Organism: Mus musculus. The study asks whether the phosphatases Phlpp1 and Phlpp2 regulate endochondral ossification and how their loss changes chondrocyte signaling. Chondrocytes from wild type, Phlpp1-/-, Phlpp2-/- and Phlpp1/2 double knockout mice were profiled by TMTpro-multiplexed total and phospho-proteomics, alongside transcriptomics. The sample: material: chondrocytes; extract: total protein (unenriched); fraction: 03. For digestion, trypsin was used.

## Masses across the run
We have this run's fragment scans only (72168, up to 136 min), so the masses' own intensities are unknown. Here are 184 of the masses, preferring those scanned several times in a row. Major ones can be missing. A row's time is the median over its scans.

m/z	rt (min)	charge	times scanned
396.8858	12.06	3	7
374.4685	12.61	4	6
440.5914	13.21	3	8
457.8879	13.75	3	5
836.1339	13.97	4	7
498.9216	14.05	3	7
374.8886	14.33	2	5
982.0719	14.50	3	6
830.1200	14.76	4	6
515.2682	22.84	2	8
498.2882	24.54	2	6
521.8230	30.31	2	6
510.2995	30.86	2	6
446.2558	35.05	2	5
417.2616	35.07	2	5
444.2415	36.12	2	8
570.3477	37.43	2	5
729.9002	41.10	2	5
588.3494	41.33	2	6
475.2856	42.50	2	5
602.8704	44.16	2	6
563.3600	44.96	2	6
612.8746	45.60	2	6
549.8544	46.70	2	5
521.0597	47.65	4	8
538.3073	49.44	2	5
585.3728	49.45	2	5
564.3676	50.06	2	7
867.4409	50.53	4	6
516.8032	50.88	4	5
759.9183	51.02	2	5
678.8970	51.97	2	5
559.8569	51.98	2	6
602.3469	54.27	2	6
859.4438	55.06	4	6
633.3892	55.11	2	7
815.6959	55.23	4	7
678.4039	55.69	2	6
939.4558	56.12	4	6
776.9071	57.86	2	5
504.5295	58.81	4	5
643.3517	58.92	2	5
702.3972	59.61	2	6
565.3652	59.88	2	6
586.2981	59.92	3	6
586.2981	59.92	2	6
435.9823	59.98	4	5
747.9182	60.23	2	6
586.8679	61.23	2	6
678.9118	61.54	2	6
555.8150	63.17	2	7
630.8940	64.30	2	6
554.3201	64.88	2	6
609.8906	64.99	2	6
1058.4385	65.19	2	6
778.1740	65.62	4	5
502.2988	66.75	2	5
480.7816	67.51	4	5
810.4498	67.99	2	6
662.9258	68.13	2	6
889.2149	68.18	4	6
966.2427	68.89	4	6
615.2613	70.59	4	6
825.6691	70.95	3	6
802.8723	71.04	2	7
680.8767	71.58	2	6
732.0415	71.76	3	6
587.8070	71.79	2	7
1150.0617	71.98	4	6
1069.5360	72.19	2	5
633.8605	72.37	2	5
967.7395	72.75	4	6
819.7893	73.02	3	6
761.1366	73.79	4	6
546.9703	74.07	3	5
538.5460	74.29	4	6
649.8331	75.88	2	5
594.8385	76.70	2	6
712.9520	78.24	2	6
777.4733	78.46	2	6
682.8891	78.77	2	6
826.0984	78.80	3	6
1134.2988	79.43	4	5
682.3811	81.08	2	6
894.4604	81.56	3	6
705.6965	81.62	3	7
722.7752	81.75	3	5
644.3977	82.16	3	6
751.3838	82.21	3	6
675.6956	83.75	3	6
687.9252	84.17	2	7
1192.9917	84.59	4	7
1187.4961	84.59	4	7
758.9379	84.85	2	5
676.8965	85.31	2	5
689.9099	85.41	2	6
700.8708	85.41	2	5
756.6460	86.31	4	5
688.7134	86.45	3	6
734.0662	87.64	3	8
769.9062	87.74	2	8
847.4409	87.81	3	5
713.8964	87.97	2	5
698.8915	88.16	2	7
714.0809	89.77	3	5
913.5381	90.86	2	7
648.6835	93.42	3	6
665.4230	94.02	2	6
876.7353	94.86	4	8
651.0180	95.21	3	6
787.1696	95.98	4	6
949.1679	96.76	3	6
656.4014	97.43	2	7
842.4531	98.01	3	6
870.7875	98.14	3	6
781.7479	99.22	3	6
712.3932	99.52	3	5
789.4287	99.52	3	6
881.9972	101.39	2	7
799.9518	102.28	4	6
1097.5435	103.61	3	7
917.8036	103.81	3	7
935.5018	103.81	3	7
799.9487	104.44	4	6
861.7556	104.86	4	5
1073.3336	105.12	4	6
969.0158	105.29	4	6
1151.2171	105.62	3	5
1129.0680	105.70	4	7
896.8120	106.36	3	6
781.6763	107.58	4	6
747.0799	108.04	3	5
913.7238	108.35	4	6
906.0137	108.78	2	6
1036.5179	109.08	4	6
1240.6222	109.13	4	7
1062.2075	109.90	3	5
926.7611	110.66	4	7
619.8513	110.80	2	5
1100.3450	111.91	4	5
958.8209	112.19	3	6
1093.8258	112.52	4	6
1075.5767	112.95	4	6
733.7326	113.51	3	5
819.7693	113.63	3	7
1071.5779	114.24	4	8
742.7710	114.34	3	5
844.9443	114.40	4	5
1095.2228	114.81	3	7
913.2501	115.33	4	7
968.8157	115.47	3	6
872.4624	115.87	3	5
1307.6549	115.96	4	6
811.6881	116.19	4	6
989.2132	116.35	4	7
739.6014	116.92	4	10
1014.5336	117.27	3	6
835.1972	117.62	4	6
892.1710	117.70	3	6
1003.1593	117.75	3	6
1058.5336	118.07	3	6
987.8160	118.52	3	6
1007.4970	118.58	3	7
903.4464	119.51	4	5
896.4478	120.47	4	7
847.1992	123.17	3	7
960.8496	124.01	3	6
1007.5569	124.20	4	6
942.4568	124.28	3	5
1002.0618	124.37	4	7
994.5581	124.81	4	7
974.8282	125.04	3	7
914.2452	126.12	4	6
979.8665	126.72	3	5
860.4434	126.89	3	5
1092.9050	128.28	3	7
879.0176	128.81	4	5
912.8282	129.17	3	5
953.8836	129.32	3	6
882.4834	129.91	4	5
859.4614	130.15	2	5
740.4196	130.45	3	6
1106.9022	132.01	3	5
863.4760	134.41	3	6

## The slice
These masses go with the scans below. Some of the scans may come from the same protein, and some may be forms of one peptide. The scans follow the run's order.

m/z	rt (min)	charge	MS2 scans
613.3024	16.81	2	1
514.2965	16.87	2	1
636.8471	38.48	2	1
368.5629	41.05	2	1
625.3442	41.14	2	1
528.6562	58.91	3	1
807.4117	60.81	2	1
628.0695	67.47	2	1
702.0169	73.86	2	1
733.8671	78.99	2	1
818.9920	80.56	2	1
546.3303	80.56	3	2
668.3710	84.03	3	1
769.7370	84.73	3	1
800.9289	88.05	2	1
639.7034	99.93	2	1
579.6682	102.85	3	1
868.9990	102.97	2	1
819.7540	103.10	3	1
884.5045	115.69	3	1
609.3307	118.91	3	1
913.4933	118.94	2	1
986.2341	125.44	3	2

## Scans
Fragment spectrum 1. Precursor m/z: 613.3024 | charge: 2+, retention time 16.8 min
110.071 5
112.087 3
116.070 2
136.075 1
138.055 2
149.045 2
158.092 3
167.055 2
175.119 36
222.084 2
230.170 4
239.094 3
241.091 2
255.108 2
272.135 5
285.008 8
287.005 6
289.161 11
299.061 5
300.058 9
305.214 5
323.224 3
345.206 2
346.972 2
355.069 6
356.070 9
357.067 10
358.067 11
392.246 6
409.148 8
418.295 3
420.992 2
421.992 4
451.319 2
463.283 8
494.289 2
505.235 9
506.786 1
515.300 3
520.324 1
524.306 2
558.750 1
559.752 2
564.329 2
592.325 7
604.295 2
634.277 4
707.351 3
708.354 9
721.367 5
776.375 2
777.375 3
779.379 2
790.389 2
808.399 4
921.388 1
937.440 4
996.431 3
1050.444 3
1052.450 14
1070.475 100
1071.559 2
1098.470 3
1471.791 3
Peak annotations: 175.12 (y1 +R), 289.16 (y2 +N), 505.24 (y4 +SE), 634.28 (y5 +E), 392.25 (b1 +(tmtpro)-S), 463.28 (b2 +A), 592.33 (b3 +E), 721.37 (b4 +E), 808.40 (b5 +S), 937.44 (b6 +E), 158.09 (y1-17), 272.14 (y2-17), 790.39 (b5-18), 564.33 (a3), 604.30 (precursor-18^2), 112.09 (immonium R-17), 305.21 (intact tag)
Candidate peptides:
- (tmtpro)-SAEESENR (confidence 99%)
From: Heterogeneous nuclear ribonucleoprotein L-like (Hnrnpll, Q921F4)

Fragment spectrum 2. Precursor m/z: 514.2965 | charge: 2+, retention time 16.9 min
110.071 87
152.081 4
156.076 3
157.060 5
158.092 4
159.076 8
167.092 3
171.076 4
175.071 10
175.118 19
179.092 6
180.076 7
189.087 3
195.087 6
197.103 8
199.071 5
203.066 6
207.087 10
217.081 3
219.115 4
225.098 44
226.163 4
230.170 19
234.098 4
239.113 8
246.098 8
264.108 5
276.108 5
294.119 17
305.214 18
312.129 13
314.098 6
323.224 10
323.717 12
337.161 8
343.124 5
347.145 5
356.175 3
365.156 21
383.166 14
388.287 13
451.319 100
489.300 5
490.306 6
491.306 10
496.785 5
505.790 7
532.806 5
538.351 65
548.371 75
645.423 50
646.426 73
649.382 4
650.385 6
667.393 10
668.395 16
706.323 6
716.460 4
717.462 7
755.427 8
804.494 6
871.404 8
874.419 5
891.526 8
Peak annotations: 451.32 (y1 +K(tmtpro)), 548.37 (y2 +P), 645.42 (y3 +P), 716.46 (y4 +A), 225.10 (b2 +HS), 312.13 (b3 +S), 383.17 (b4 +A), 207.09 (b2-18), 294.12 (b3-18), 365.16 (b4-18), 197.10 (a2), 157.06 (internal-SS-18), 159.08 (internal-SA), 175.07 (internal-SS), 110.07 (immonium H), 305.21 (intact tag)
Candidate peptides:
- HSSAPPK(tmtpro) (confidence 95%)
From: FACT complex subunit SPT16 (Supt16h, Q920B9) (or a close relative)

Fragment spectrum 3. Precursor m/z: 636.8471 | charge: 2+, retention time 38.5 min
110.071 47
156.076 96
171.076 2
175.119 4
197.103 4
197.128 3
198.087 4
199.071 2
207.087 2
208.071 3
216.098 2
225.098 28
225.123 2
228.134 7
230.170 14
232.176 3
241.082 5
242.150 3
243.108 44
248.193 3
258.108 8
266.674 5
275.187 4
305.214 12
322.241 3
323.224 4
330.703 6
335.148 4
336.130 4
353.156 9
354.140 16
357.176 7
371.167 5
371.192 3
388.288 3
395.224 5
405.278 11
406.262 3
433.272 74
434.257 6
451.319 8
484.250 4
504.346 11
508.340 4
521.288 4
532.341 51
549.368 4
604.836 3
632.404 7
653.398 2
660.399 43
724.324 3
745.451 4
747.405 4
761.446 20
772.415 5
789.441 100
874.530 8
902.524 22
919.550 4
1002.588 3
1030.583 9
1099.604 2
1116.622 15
Peak annotations: 156.08 (y1 +H), 243.11 (y2 +S), 371.17 (y3 +Q), 484.25 (y4 +I), 433.27 (b1 +(tmtpro)-Q), 532.34 (b2 +V), 660.40 (b3 +Q), 789.44 (b4 +E), 902.52 (b5 +I), 1030.58 (b6 +Q), 225.10 (y2-18), 353.16 (y3-18), 354.14 (y3-17), 724.32 (y6-17), 772.42 (b4-17), 1099.60 (b7-18), 405.28 (a1), 504.35 (a2), 632.40 (a3), 761.45 (a4), 874.53 (a5), 1002.59 (a6), 198.09 (internal-QS-18), 216.10 (internal-QS), 228.13 (internal-VQ), 242.15 (internal-IQ), 258.11 (internal-QE), 357.18 (internal-VQE), 371.19 (internal-QEI), 110.07 (immonium H), 305.21 (intact tag)
Candidate peptides:
- (tmtpro)-QVQEIQSH (confidence 99%)
From: Golgi SNAP receptor complex member 2 (Gosr2, O35166)

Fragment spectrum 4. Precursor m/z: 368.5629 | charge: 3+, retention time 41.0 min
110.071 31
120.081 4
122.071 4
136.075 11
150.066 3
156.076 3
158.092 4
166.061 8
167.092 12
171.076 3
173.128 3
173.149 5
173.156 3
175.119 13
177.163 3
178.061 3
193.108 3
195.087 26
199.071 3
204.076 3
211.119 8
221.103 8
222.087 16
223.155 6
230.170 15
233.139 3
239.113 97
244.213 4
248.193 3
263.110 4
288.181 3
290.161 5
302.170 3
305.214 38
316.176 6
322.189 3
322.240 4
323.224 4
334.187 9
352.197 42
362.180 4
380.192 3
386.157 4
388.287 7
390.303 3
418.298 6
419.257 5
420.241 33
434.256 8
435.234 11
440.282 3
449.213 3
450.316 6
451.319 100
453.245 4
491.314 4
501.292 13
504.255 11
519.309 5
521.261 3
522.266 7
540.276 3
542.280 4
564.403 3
Peak annotations: 451.32 (y1 +K(tmtpro)), 564.40 (y2 +L), 239.11 (b2 +TH), 352.20 (b3 +L), 453.25 (b4 +T), 540.28 (b5 +S), 221.10 (b2-18), 334.19 (b3-18), 435.23 (b4-18), 522.27 (b5-18), 211.12 (a2), 302.17 (internal-LTS), 110.07 (immonium H), 305.21 (intact tag)
Candidate peptides:
- THLTSLK(tmtpro) (confidence 98%)
From: Translin (Tsn, Q62348)

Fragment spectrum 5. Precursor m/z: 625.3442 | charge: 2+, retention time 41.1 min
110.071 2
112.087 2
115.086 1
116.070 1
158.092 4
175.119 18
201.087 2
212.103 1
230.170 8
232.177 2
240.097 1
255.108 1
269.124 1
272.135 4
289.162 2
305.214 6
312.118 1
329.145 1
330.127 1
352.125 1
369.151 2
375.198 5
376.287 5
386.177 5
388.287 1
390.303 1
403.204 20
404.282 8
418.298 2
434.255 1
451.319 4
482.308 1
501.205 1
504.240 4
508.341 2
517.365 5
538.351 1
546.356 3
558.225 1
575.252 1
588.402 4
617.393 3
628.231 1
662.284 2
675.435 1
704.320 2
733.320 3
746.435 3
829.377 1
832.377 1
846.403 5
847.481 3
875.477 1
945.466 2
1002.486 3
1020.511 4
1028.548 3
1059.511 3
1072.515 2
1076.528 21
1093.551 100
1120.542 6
Peak annotations: 175.12 (y1 +R), 289.16 (y2 +N), 403.20 (y3 +N), 575.25 (y5 +GD), 662.28 (y6 +S), 733.32 (y7 +A), 846.40 (y8 +L), 404.28 (b1 +(tmtpro)-V), 517.37 (b2 +L), 588.40 (b3 +A), 675.44 (b4 +S), 847.48 (b6 +GD), 158.09 (y1-17), 272.14 (y2-17), 386.18 (y3-17), 501.21 (y4-17), 558.23 (y5-17), 829.38 (y8-17), 376.29 (a1), 112.09 (immonium R-17), 305.21 (intact tag)
Candidate peptides:
- (tmtpro)-VLASGDNNR (confidence 99%)
From: Lysosomal phospholipase A and acyltransferase (Pla2g15, Q8VEB4)

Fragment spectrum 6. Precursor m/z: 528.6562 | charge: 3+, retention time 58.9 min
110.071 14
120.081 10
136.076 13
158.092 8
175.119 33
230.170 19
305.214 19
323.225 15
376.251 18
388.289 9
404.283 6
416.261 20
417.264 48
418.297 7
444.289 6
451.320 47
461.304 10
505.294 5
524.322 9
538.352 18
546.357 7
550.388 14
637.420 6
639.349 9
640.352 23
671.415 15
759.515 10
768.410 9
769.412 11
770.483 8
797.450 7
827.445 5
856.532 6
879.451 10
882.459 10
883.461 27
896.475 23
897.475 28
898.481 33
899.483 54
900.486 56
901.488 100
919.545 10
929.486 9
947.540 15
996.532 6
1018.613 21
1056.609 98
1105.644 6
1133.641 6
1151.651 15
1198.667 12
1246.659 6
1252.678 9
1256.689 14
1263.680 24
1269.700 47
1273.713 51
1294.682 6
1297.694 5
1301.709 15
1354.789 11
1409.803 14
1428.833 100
Peak annotations: 451.32 (y1 +K(tmtpro)), 538.35 (y2 +S), 637.42 (y3 +V), 797.45 (y4 +C(cam)), 947.54 (b5), 1133.64 (b7 +VS), 1105.64 (y7-18), 671.42 (b3-17), 770.48 (b4-17), 919.55 (a5), 305.21 (intact tag)
Candidate peptides:
- (tmtpro)-RLNVC(cam)VSK(tmtpro) (confidence 90%)
From: Heterogeneous nuclear ribonucleoprotein L-like (Hnrnpll, Q921F4)

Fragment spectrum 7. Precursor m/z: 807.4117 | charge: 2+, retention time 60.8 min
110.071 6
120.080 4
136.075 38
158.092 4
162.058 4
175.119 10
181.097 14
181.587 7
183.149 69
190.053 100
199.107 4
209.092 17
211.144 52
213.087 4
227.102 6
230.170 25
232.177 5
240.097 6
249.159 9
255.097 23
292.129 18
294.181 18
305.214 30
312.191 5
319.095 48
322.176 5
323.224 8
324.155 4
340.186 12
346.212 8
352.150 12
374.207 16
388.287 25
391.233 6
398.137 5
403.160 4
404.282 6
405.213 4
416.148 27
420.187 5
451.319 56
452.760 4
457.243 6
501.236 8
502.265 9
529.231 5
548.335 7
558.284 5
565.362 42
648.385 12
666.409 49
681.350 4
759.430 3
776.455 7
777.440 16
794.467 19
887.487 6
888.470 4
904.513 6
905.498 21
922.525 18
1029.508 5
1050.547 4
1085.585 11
Peak annotations: 451.32 (y1 +K(tmtpro)), 565.36 (y2 +N), 666.41 (y3 +T), 794.47 (y4 +Q), 922.53 (y5 +Q), 1085.59 (y6 +Y), 190.05 (b1 +(ac)-M(ox)), 319.10 (b2 +E), 416.15 (b3 +P), 529.23 (b4 +L), 548.34 (y2-17), 776.46 (y4-18), 777.44 (y4-17), 904.51 (y5-18), 905.50 (y5-17), 452.76 (y5-18^2), 255.10 (b2-64), 352.15 (b3-64), 398.14 (b3-18), 162.06 (a1), 501.24 (a4), 183.15 (internal-PL-28), 199.11 (internal-EP-28), 209.09 (internal-EP-18), 211.14 (internal-PL), 227.10 (internal-EP), 292.13 (internal-YQ), 322.18 (internal-EPL-18), 340.19 (internal-EPL), 374.21 (internal-PLY), 405.21 (internal-LYQ), 420.19 (internal-YQQ), 502.27 (internal-PLYQ), 136.08 (immonium Y), 305.21 (intact tag)
Candidate peptides:
- (ac)-M(ox)EPLYQQTNK(tmtpro) (confidence 99%)
From: Golgi SNAP receptor complex member 2 (Gosr2, O35166)

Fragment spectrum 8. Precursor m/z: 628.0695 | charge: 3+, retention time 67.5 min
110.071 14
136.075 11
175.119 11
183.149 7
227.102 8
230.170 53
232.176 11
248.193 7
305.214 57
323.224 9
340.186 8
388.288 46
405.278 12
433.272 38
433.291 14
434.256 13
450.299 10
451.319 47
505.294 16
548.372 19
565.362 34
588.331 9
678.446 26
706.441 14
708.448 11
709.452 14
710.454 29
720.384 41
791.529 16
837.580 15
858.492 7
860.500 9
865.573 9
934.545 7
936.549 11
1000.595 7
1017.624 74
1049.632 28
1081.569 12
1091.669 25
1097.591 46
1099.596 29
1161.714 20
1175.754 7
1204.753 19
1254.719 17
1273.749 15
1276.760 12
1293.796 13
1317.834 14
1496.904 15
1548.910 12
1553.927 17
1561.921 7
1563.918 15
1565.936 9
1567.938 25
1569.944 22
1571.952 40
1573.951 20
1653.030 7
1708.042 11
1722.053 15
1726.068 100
Peak annotations: 451.32 (y1 +K(tmtpro)), 565.36 (y2 +N), 678.45 (y3 +L), 791.53 (y4 +L), 1017.62 (y6 +PE), 433.27 (b1 +(tmtpro)-Q), 865.57 (b2 +K(tmtpro)), 433.29 (b2^2), 1091.67 (b4 +PE), 1204.75 (b5 +L), 1317.83 (b6 +L), 1000.60 (y6-17), 405.28 (a1), 837.58 (a2), 340.19 (internal-PEL), 305.21 (intact tag)
Candidate peptides:
- (tmtpro)-QK(tmtpro)PELLNK(tmtpro) (confidence 99%)
From: FACT complex subunit SPT16 (Supt16h, Q920B9)

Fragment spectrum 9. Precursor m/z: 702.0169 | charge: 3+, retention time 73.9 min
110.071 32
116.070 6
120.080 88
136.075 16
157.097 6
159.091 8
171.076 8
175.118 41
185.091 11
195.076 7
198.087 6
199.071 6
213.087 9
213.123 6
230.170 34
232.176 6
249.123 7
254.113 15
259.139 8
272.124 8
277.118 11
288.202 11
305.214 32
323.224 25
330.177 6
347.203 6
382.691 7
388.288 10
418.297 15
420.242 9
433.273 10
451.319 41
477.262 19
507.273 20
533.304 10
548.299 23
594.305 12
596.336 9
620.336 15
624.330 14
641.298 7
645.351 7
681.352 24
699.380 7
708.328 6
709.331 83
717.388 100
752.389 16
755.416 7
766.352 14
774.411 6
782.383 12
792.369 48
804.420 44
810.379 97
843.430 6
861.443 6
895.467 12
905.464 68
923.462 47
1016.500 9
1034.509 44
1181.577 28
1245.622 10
Peak annotations: 175.12 (y1 +R), 347.20 (y3 +AT), 533.30 (y5 +SV), 620.34 (y6 +S), 717.39 (y7 +P), 804.42 (y8 +S), 905.46 (y9 +T), 1034.51 (y10 +E), 1181.58 (y11 +F), 507.27 (b2 +(tmtpro)-SD), 594.31 (b3 +S), 709.33 (b4 +D), 810.38 (b5 +T), 923.46 (b6 +L), 259.14 (y2-17), 330.18 (y3-17), 699.38 (y7-18), 1016.50 (y10-18), 792.37 (b5-18), 782.38 (a5), 895.47 (a6), 157.10 (internal-SP-28), 185.09 (internal-SP), 249.12 (internal-FE-28), 254.11 (internal-SPS-18), 272.12 (internal-SPS), 277.12 (internal-FE), 120.08 (immonium F), 305.21 (intact tag)
Candidate peptides:
- (tmtpro)-SDSDTLFETSPSSVATR (confidence 99%)
From: DNA (cytosine-5)-methyltransferase (Dnmt1, Q3UHZ3)

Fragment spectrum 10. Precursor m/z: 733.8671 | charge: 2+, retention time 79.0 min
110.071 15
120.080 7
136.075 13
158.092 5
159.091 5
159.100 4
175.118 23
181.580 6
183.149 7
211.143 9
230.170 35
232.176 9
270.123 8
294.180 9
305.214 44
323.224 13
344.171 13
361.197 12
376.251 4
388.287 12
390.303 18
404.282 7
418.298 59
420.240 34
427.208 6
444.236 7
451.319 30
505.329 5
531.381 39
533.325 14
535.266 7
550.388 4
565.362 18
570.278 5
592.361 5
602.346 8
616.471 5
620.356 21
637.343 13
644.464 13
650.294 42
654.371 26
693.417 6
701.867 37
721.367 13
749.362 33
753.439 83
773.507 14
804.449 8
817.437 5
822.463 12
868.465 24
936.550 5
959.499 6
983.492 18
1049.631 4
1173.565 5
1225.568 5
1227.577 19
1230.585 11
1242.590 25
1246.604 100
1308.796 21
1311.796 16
Peak annotations: 175.12 (y1 +R), 361.20 (y2 +W), 817.44 (y6), 420.24 (b1 +(tmtpro)-D), 535.27 (b2 +D), 650.29 (b3 +D), 749.36 (b4 +V), 959.50 (b6 +PL), 158.09 (y1-17), 344.17 (y2-17), 444.24 (y3-64), 654.37 (y5-64), 753.44 (y6-64), 868.47 (y7-64), 983.49 (y8-64), 721.37 (a4), 701.87 (precursor-64^2), 159.09 (immonium W), 305.21 (intact tag)
Candidate peptides:
- (tmtpro)-DDDVPLM(ox)WR (confidence 99%)
From: Bifunctional 3'-phosphoadenosine 5'-phosphosulfate synthase 1 (Papss1, Q60967)
Likely co-fragmented peptide: (tmtpro)-LLIEQNK(tmtpro) (2+, m/z 733.47): 451.32 (y1), 531.38 (b2), 565.36 (y2), 644.46 (b3), 693.42 (y3), 773.51 (b4), 822.46 (y4)

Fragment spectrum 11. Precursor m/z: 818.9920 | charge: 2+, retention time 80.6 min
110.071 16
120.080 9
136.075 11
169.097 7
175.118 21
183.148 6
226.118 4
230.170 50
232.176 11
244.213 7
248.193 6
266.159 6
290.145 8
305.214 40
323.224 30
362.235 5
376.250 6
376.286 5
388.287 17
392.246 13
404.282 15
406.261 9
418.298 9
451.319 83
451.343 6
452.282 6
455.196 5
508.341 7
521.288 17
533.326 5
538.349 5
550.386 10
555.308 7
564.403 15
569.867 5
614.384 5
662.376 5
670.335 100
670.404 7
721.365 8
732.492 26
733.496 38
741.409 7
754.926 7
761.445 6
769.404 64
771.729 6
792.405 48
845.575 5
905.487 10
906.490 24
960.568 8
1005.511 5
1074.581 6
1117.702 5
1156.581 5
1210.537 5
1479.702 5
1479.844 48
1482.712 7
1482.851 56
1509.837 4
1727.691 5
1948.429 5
Peak annotations: 451.32 (y1 +K(tmtpro)), 564.40 (y2 +L), 732.49 (y4 +PA), 845.58 (y5 +L), 406.26 (b1 +(tmtpro)-T), 521.29 (b2 +D), 721.37 (b4 +AE), 792.41 (b5 +A), 905.49 (b6 +L), 305.21 (intact tag)
Candidate peptides:
- (tmtpro)-TDAEALPALK(tmtpro) (confidence 99%)
From: Bifunctional 3'-phosphoadenosine 5'-phosphosulfate synthase 1 (Papss1, Q60967)

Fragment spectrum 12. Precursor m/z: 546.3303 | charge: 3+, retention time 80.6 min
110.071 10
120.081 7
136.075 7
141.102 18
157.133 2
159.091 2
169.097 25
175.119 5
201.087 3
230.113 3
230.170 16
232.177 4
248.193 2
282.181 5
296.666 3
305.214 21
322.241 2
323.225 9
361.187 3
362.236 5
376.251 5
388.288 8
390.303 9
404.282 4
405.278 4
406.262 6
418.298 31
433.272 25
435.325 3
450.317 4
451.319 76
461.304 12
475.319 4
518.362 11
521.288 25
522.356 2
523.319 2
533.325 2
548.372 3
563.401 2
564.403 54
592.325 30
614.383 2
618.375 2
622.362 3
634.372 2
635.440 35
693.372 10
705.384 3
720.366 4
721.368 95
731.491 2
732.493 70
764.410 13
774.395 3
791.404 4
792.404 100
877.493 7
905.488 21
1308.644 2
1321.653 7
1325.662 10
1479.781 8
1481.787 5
Same neutral mass as scan 11, in a different charge state and at about the same time. The peaks in common include scan 11's b1, b2, b4, b5, b6, y1, y2 and y4.
Peak annotations: 451.32 (y1 +K(tmtpro)), 564.40 (y2 +L), 635.44 (y3 +A), 732.49 (y4 +P), 406.26 (b1 +(tmtpro)-T), 521.29 (b2 +D), 592.33 (b3 +A), 721.37 (b4 +E), 792.40 (b5 +A), 905.49 (b6 +L), 774.40 (b5-18), 693.37 (a4), 764.41 (a5), 877.49 (a6), 141.10 (internal-PA-28), 169.10 (internal-PA), 201.09 (internal-AE), 282.18 (internal-ALP), 305.21 (intact tag)
Candidate peptides:
- (tmtpro)-TDAEALPALK(tmtpro) (confidence 99%)
From: Bifunctional 3'-phosphoadenosine 5'-phosphosulfate synthase 1 (Papss1, Q60967)

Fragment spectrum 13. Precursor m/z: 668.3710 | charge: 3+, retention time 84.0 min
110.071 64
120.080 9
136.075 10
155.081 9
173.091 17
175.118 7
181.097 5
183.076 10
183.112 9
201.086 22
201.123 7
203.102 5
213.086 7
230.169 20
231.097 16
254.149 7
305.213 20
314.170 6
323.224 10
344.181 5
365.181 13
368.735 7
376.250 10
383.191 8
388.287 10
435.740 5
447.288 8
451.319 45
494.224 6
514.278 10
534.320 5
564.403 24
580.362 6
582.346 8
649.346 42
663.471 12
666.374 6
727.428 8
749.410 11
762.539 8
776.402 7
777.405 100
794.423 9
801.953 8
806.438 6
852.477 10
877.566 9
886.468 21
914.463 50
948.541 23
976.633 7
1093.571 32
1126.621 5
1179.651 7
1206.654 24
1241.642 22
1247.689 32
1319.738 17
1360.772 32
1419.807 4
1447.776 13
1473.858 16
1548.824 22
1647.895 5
Peak annotations: 451.32 (y1 +K(tmtpro)), 580.36 (y2 +E), 368.74 (y3^2 +R), 948.54 (y5 +PD), 1247.69 (y8 +GIE), 1360.77 (y9 +L), 1473.86 (y10 +I), 801.95 (y11^2 +E), 852.48 (y12^2 +T), 201.09 (b2 +EA), 183.08 (b2-18), 383.19 (b4-18), 173.09 (a2), 344.18 (internal-TEI), 305.21 (intact tag)
Candidate peptides:
- EAVTEILGIEPDREK(tmtpro) (confidence 99%)
From: Translin (Tsn, Q62348)

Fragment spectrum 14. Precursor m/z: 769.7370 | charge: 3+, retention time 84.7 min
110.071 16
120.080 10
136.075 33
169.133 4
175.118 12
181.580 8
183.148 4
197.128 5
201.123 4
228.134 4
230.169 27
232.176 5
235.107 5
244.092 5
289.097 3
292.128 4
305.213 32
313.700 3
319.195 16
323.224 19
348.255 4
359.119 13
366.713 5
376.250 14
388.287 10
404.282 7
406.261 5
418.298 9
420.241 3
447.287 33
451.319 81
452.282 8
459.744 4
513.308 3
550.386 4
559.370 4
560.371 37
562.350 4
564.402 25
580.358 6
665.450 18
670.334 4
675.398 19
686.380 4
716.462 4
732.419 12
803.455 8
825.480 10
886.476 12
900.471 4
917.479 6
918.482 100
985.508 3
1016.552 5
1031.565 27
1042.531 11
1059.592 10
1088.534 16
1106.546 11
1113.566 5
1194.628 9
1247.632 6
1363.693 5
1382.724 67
Peak annotations: 451.32 (y1 +K(tmtpro)), 564.40 (y2 +L), 665.45 (y3 +T), 825.48 (y4 +C(cam)), 985.51 (y5 +C(cam)), 1042.53 (y6 +G), 1113.57 (y7 +A), 376.25 (b1 +(tmtpro)-A), 447.29 (b2 +A), 560.37 (b3 +L), 675.40 (b4 +N(deam)), 732.42 (b5 +G), 803.46 (b6 +A), 918.48 (b7 +D), 1031.57 (b8 +I), 1194.63 (b9 +Y), 900.47 (b7-18), 348.26 (a1), 235.11 (internal-YA), 244.09 (internal-N(deam)GA), 289.10 (internal-AGC(cam)), 292.13 (internal-YAG), 359.12 (internal-N(deam)GAD), 136.08 (immonium Y), 305.21 (intact tag)
Candidate peptides:
- (tmtpro)-AALN(deam)GADIYAGC(cam)C(cam)TLK(tmtpro) (confidence 99%)
From: Heterogeneous nuclear ribonucleoprotein L-like (Hnrnpll, Q921F4)

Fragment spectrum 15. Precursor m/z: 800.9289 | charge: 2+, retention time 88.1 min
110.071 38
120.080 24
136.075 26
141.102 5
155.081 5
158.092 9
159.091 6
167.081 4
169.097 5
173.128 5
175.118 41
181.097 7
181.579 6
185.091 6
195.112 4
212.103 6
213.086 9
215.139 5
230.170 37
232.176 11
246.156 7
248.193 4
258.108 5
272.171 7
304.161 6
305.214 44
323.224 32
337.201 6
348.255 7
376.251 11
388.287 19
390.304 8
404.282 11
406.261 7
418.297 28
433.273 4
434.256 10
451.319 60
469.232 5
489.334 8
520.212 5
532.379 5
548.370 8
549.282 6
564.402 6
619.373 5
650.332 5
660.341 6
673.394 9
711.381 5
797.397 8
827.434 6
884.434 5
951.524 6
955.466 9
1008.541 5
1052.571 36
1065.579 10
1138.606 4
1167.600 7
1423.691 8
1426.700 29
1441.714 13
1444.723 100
Peak annotations: 175.12 (y1 +R), 246.16 (y2 +A), 951.52 (y9), 1052.57 (y10 +T), 1167.60 (y11 +D), 434.26 (b1 +(tmtpro)-E), 549.28 (b2 +D), 650.33 (b3 +T), 797.40 (b4 +F), 884.43 (b5 +S), 955.47 (b6 +A), 158.09 (y1-17), 406.26 (a1), 120.08 (immonium F), 305.21 (intact tag)
Candidate peptides:
- (tmtpro)-EDTFSALTSVAR (confidence 99%)
From: Prolyl 4-hydroxylase subunit alpha-3 (P4ha3, H7BX23)

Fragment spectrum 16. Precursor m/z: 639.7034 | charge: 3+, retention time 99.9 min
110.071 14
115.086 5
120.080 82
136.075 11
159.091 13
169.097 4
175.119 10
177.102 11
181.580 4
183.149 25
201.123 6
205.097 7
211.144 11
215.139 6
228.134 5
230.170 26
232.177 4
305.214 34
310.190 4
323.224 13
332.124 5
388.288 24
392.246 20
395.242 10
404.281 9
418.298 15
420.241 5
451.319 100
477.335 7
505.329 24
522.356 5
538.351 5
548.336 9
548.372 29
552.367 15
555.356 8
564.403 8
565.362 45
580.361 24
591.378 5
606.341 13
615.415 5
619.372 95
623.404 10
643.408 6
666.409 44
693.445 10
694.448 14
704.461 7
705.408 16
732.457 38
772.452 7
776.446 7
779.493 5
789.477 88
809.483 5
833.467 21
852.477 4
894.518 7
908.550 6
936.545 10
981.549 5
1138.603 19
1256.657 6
Peak annotations: 451.32 (y1 +K(tmtpro)), 565.36 (y2 +N), 666.41 (y3 +T), 779.49 (y4 +L), 894.52 (y5 +D), 981.55 (y6 +S), 392.25 (b1 +(tmtpro)-S), 505.33 (b2 +I), 619.37 (b3 +N), 732.46 (b4 +L), 789.48 (b5 +G), 936.55 (b6 +F), 1138.60 (b8 +SD), 548.34 (y2-17), 772.45 (b5-17), 477.34 (a2), 591.38 (a3), 704.46 (a4), 908.55 (a6), 177.10 (internal-GF-28), 205.10 (internal-GF), 215.14 (internal-LT), 228.13 (internal-IN), 120.08 (immonium F), 305.21 (intact tag)
Candidate peptides:
- (tmtpro)-SINLGFSDLTNK(tmtpro) (confidence 99%)
From: FACT complex subunit SPT16 (Supt16h, Q920B9)

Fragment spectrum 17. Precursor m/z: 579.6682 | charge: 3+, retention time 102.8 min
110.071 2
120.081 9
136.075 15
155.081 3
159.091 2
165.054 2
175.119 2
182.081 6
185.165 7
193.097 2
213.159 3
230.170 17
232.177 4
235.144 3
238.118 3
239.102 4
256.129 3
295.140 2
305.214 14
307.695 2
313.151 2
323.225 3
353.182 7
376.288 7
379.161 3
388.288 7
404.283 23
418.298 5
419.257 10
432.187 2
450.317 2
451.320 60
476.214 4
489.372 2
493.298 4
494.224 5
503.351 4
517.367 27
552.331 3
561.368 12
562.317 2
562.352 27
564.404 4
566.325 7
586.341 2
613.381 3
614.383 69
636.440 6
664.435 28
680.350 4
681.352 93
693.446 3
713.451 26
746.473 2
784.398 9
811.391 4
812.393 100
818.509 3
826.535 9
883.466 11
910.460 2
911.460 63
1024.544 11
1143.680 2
Peak annotations: 451.32 (y1 +K(tmtpro)), 614.38 (y2 +Y), 307.70 (y2^2), 713.45 (y3 +V), 826.54 (y4 +I), 586.34 (y7^2 +DMV), 419.26 (b1 +(tmtpro)-N), 566.33 (b2 +F), 681.35 (b3 +D), 812.39 (b4 +M), 911.46 (b5 +V), 1024.54 (b6 +I), 784.40 (a4), 883.47 (a5), 185.17 (internal-VI-28), 213.16 (internal-VI), 120.08 (immonium F), 136.08 (immonium Y), 305.21 (intact tag)
Candidate peptides:
- (tmtpro)-NFDMVIVYK(tmtpro) (confidence 99%)
From: FACT complex subunit SPT16 (Supt16h, Q920B9)

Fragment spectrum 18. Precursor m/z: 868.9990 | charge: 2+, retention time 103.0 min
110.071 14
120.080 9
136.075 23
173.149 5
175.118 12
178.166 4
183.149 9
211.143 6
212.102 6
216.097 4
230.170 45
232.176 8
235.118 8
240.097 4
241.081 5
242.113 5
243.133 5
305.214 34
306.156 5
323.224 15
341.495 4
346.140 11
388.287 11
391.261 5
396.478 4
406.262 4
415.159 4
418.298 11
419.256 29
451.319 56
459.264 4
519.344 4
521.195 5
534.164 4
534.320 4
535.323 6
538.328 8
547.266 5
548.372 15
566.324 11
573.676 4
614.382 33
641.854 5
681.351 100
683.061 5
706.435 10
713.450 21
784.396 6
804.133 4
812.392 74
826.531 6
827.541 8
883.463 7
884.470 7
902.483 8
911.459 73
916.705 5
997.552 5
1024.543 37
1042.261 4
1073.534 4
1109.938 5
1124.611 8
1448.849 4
The same neutral mass as scan 17, at another charge and at about the same time. Shared peaks include scan 17's b3, b4, b5, b6, y1, y2, y3 and y4.
Peak annotations: 451.32 (y1 +K(tmtpro)), 614.38 (y2 +Y), 713.45 (y3 +V), 826.53 (y4 +I), 419.26 (b1 +(tmtpro)-N), 566.32 (b2 +F), 681.35 (b3 +D), 812.39 (b4 +M), 911.46 (b5 +V), 1024.54 (b6 +I), 391.26 (a1), 538.33 (a2), 784.40 (a4), 883.46 (a5), 346.14 (internal-DMV), 120.08 (immonium F), 136.08 (immonium Y), 305.21 (intact tag), 884.47 (a5 13C)
Candidate peptides:
- (tmtpro)-NFDMVIVYK(tmtpro) (confidence 99%)
From: FACT complex subunit SPT16 (Supt16h, Q920B9)

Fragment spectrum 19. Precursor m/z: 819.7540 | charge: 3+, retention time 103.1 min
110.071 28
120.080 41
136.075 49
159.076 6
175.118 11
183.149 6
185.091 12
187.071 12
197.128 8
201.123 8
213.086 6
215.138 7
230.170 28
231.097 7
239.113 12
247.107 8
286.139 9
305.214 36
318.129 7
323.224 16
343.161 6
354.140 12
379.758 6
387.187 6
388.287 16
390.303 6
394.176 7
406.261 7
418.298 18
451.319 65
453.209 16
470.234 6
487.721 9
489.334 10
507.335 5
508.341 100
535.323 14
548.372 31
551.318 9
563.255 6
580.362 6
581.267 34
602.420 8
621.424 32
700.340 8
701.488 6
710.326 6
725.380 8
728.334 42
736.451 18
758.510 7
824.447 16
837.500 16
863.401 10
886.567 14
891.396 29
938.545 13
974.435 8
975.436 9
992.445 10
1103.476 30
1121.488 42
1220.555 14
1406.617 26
Peak annotations: 451.32 (y1 +K(tmtpro)), 508.34 (y2 +G), 621.42 (y3 +L), 736.45 (y4 +D), 837.50 (y5 +T), 938.55 (y6 +T), 239.11 (b2 +HT), 354.14 (b3 +D), 453.21 (b4 +V), 581.27 (b5 +Q), 728.33 (b6 +F), 891.40 (b7 +Y), 992.45 (b8 +T), 1121.49 (b9 +E), 1220.56 (b10 +V), 1406.62 (b12 +GE), 563.26 (b5-18), 710.33 (b6-18), 974.44 (b8-18), 487.72 (b8-18^2), 1103.48 (b9-18), 700.34 (a6), 863.40 (a7), 159.08 (internal-GE-28), 187.07 (internal-GE), 197.13 (internal-IT-18), 213.09 (internal-TE-18), 215.14 (internal-IT), 231.10 (internal-TE), 286.14 (internal-EVG), 318.13 (internal-TTD), 343.16 (internal-DVQ), 387.19 (internal-TEVG), 110.07 (immonium H), 120.08 (immonium F), 136.08 (immonium Y), 305.21 (intact tag), 975.44 (b8-18 13C)
Candidate peptides:
- HTDVQFYTEVGEITTDLGK(tmtpro) (confidence 99%)
From: FACT complex subunit SPT16 (Supt16h, Q920B9)

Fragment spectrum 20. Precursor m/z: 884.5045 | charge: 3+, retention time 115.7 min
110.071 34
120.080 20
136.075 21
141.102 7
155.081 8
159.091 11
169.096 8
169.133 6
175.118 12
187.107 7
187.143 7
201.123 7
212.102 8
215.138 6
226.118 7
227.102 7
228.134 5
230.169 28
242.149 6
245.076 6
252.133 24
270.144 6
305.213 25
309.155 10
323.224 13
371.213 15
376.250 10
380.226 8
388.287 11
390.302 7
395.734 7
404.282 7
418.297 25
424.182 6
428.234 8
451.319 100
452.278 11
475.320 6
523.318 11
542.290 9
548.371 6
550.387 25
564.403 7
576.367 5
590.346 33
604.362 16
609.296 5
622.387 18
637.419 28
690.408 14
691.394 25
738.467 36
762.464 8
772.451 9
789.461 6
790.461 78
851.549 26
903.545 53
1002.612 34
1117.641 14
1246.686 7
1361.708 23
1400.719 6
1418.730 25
Peak annotations: 451.32 (y1 +K(tmtpro)), 550.39 (y2 +V), 637.42 (y3 +S), 738.47 (y4 +T), 851.55 (y5 +L), 418.30 (b1 +(tmtpro)-I), 475.32 (b2 +G), 590.35 (b3 +D), 691.39 (b4 +T), 790.46 (b5 +V), 903.55 (b6 +L), 1002.61 (b7 +V), 1117.64 (b8 +D), 1246.69 (b9 +E), 1361.71 (b10 +D), 1418.73 (b11 +G), 772.45 (b5-18), 1400.72 (b11-18), 390.30 (a1), 762.46 (a5), 141.10 (internal-PA-28), 155.08 (internal-GP), 169.10 (internal-PA), 187.11 (internal-SV), 187.14 (internal-TI-28), 201.12 (internal-TV), 215.14 (internal-TI), 226.12 (internal-GPA), 245.08 (internal-DE), 252.13 (internal-PAT-18), 270.14 (internal-PAT), 305.21 (intact tag)
Candidate peptides:
- (tmtpro)-IGDTVLVDEDGPATILTSVK(tmtpro) (confidence 99%)
From: FACT complex subunit SPT16 (Supt16h, Q920B9)

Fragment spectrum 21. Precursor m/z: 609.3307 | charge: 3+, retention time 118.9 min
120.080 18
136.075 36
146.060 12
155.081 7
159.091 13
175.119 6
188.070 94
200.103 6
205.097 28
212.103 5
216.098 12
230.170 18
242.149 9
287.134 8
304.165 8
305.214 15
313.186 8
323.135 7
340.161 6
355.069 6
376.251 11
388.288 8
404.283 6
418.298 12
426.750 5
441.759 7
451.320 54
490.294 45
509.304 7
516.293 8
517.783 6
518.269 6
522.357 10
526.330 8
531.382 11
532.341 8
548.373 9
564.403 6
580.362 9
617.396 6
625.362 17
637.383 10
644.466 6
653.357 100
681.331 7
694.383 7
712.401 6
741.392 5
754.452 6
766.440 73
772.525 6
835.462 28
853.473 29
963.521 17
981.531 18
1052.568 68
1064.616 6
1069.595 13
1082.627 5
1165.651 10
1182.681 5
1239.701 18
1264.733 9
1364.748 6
Peak annotations: 205.10 (y1 +W), 304.17 (y2 +V), 376.25 (b1 +(tmtpro)-A), 490.29 (b2 +N), 653.36 (b3 +Y), 766.44 (b4 +L), 853.47 (b5 +S), 981.53 (b6 +Q), 1052.57 (b7 +A), 1165.65 (b8 +L), 1364.75 (b10 +QA), 835.46 (b5-18), 963.52 (b6-18), 625.36 (a3), 200.10 (internal-QA), 216.10 (internal-SQ), 242.15 (internal-LQ), 287.13 (internal-SQA), 313.19 (internal-QAL), 136.08 (immonium Y), 159.09 (immonium W), 305.21 (intact tag)
Candidate peptides:
- (tmtpro)-ANYLSQALQAGTVW (confidence 99%)
From: Aldehyde dehydrogenase, mitochondrial (Aldh2, P47738)

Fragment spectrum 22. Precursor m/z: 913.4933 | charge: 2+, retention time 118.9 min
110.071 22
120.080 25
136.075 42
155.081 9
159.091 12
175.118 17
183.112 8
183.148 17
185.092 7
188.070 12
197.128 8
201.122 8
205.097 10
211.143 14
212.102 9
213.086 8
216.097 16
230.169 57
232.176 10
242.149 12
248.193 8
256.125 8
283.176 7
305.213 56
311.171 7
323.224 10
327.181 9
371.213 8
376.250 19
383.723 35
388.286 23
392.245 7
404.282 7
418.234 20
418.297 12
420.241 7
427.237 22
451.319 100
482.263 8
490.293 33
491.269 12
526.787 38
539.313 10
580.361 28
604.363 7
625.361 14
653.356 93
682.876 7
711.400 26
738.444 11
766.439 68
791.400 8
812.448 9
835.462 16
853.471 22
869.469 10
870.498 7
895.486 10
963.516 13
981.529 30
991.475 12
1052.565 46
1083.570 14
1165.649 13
The same neutral mass as scan 21, in a different charge state and at about the same time. Recurring here: scan 21's b2, b3, b4, b5, b6, b7, b8 and y1.
Peak annotations: 205.10 (y1 +W), 376.25 (b1 +(tmtpro)-A), 490.29 (b2 +N), 653.36 (b3 +Y), 766.44 (b4 +L), 853.47 (b5 +S), 981.53 (b6 +Q), 1052.57 (b7 +A), 1165.65 (b8 +L), 835.46 (b5-18), 963.52 (b6-18), 625.36 (a3), 738.44 (a4), 136.08 (immonium Y), 159.09 (immonium W), 305.21 (intact tag)
Candidate peptides:
- (tmtpro)-ANYLSQALQAGTVW (confidence 99%)
From: Aldehyde dehydrogenase, mitochondrial (Aldh2, P47738)

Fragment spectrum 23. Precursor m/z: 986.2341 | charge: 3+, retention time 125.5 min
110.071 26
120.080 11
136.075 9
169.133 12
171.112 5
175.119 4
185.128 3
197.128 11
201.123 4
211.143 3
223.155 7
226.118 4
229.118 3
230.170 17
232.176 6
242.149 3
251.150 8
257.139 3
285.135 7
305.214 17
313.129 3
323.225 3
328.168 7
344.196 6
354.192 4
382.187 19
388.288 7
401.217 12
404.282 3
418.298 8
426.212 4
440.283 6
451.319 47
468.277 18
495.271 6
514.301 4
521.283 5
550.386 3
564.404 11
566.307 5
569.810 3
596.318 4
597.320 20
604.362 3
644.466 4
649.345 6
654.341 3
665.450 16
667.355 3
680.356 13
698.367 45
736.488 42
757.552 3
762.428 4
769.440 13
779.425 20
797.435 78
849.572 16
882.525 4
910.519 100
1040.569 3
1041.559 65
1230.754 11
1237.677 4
Peak annotations: 451.32 (y1 +K(tmtpro)), 564.40 (y2 +I), 665.45 (y3 +T), 736.49 (y4 +A), 849.57 (y5 +I), 1230.75 (y8 +PFH), 468.28 (b1 +(tmtpro)-Y), 597.32 (b2 +E), 698.37 (b3 +T), 797.44 (b4 +V), 910.52 (b5 +I), 1041.56 (b6 +M), 1237.68 (b8 +PV), 680.36 (b3-18), 779.43 (b4-18), 440.28 (a1), 769.44 (a4), 882.53 (a5), 169.13 (internal-PV-28), 171.11 (internal-GI), 185.13 (internal-IA), 197.13 (internal-PV), 201.12 (internal-TV), 223.16 (internal-HI-28), 242.15 (internal-GIA), 251.15 (internal-HI), 257.14 (internal-FH-28), 285.14 (internal-FH), 328.17 (internal-MPV), 344.20 (internal-PVF), 382.19 (internal-PFH), 401.22 (internal-PVFG), 495.27 (internal-PFHI), 514.30 (internal-PVFGI), 566.31 (internal-PFHIA), 667.36 (internal-PFHIAT), 110.07 (immonium H), 120.08 (immonium F), 136.08 (immonium Y), 305.21 (intact tag)
Candidate peptides:
- (tmtpro)-YETVIMPVFGIATPFHIATIK(tmtpro) (confidence 99%)
From: FACT complex subunit SPT16 (Supt16h, Q920B9)

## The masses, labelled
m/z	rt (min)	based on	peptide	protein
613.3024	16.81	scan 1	(tmtpro)-SAEESENR	Hnrnpll
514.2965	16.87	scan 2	HSSAPPK(tmtpro)	Supt16h (or a close relative)
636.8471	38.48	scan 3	(tmtpro)-QVQEIQSH	Gosr2
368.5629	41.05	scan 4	THLTSLK(tmtpro)	Tsn
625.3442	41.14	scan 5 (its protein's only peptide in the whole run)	(tmtpro)-VLASGDNNR	Pla2g15 (rests on one peptide)
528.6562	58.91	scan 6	(tmtpro)-RLNVC(cam)VSK(tmtpro)	Hnrnpll
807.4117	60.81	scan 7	(ac)-M(ox)EPLYQQTNK(tmtpro)	Gosr2
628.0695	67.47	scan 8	(tmtpro)-QK(tmtpro)PELLNK(tmtpro)	Supt16h
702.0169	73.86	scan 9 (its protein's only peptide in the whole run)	(tmtpro)-SDSDTLFETSPSSVATR	Dnmt1 (rests on one peptide)
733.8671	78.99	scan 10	(tmtpro)-DDDVPLM(ox)WR	Papss1
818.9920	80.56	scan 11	(tmtpro)-TDAEALPALK(tmtpro)	Papss1
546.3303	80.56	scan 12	(tmtpro)-TDAEALPALK(tmtpro)	Papss1
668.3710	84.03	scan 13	EAVTEILGIEPDREK(tmtpro)	Tsn
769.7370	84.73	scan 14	(tmtpro)-AALN(deam)GADIYAGC(cam)C(cam)TLK(tmtpro)	Hnrnpll
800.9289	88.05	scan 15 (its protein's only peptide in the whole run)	(tmtpro)-EDTFSALTSVAR	P4ha3 (rests on one peptide)
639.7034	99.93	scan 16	(tmtpro)-SINLGFSDLTNK(tmtpro)	Supt16h
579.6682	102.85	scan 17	(tmtpro)-NFDMVIVYK(tmtpro)	Supt16h
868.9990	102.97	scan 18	(tmtpro)-NFDMVIVYK(tmtpro)	Supt16h
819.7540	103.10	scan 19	HTDVQFYTEVGEITTDLGK(tmtpro)	Supt16h
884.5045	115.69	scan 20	(tmtpro)-IGDTVLVDEDGPATILTSVK(tmtpro)	Supt16h
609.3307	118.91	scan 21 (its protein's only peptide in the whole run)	(tmtpro)-ANYLSQALQAGTVW	Aldh2 (rests on one peptide)
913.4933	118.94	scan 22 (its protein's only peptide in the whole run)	(tmtpro)-ANYLSQALQAGTVW	Aldh2 (rests on one peptide)
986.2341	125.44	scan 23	(tmtpro)-YETVIMPVFGIATPFHIATIK(tmtpro)	Supt16h

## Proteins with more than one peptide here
- Scans 1, 6 and 14: 3 peptides of Heterogeneous nuclear ribonucleoprotein L-like (Hnrnpll, Q921F4). These scans cover residues 37-44, 272-287 and 450-457 of its 591 residues.
- Scans 2, 8, 16, 17, 18, 19, 20 and 23: 7 peptides of FACT complex subunit SPT16 (Supt16h, Q920B9). These scans cover residues 336-343, 378-389, 403-422, 535-555, 735-753, 854-862 and 1037-1043 of its 1047 residues. 1 of the peptides could also come from a close relative.
- Scans 3 and 7: 2 peptides of Golgi SNAP receptor complex member 2 (Gosr2, O35166). These scans cover residues 1-18 of its 212 residues.
- Scans 4 and 13: 2 peptides of Translin (Tsn, Q62348). These scans cover residues 70-76 and 117-131 of its 228 residues.
- Scans 10, 11 and 12: 2 peptides of Bifunctional 3'-phosphoadenosine 5'-phosphosulfate synthase 1 (Papss1, Q60967). These scans cover residues 249-258 and 460-468 of its 624 residues.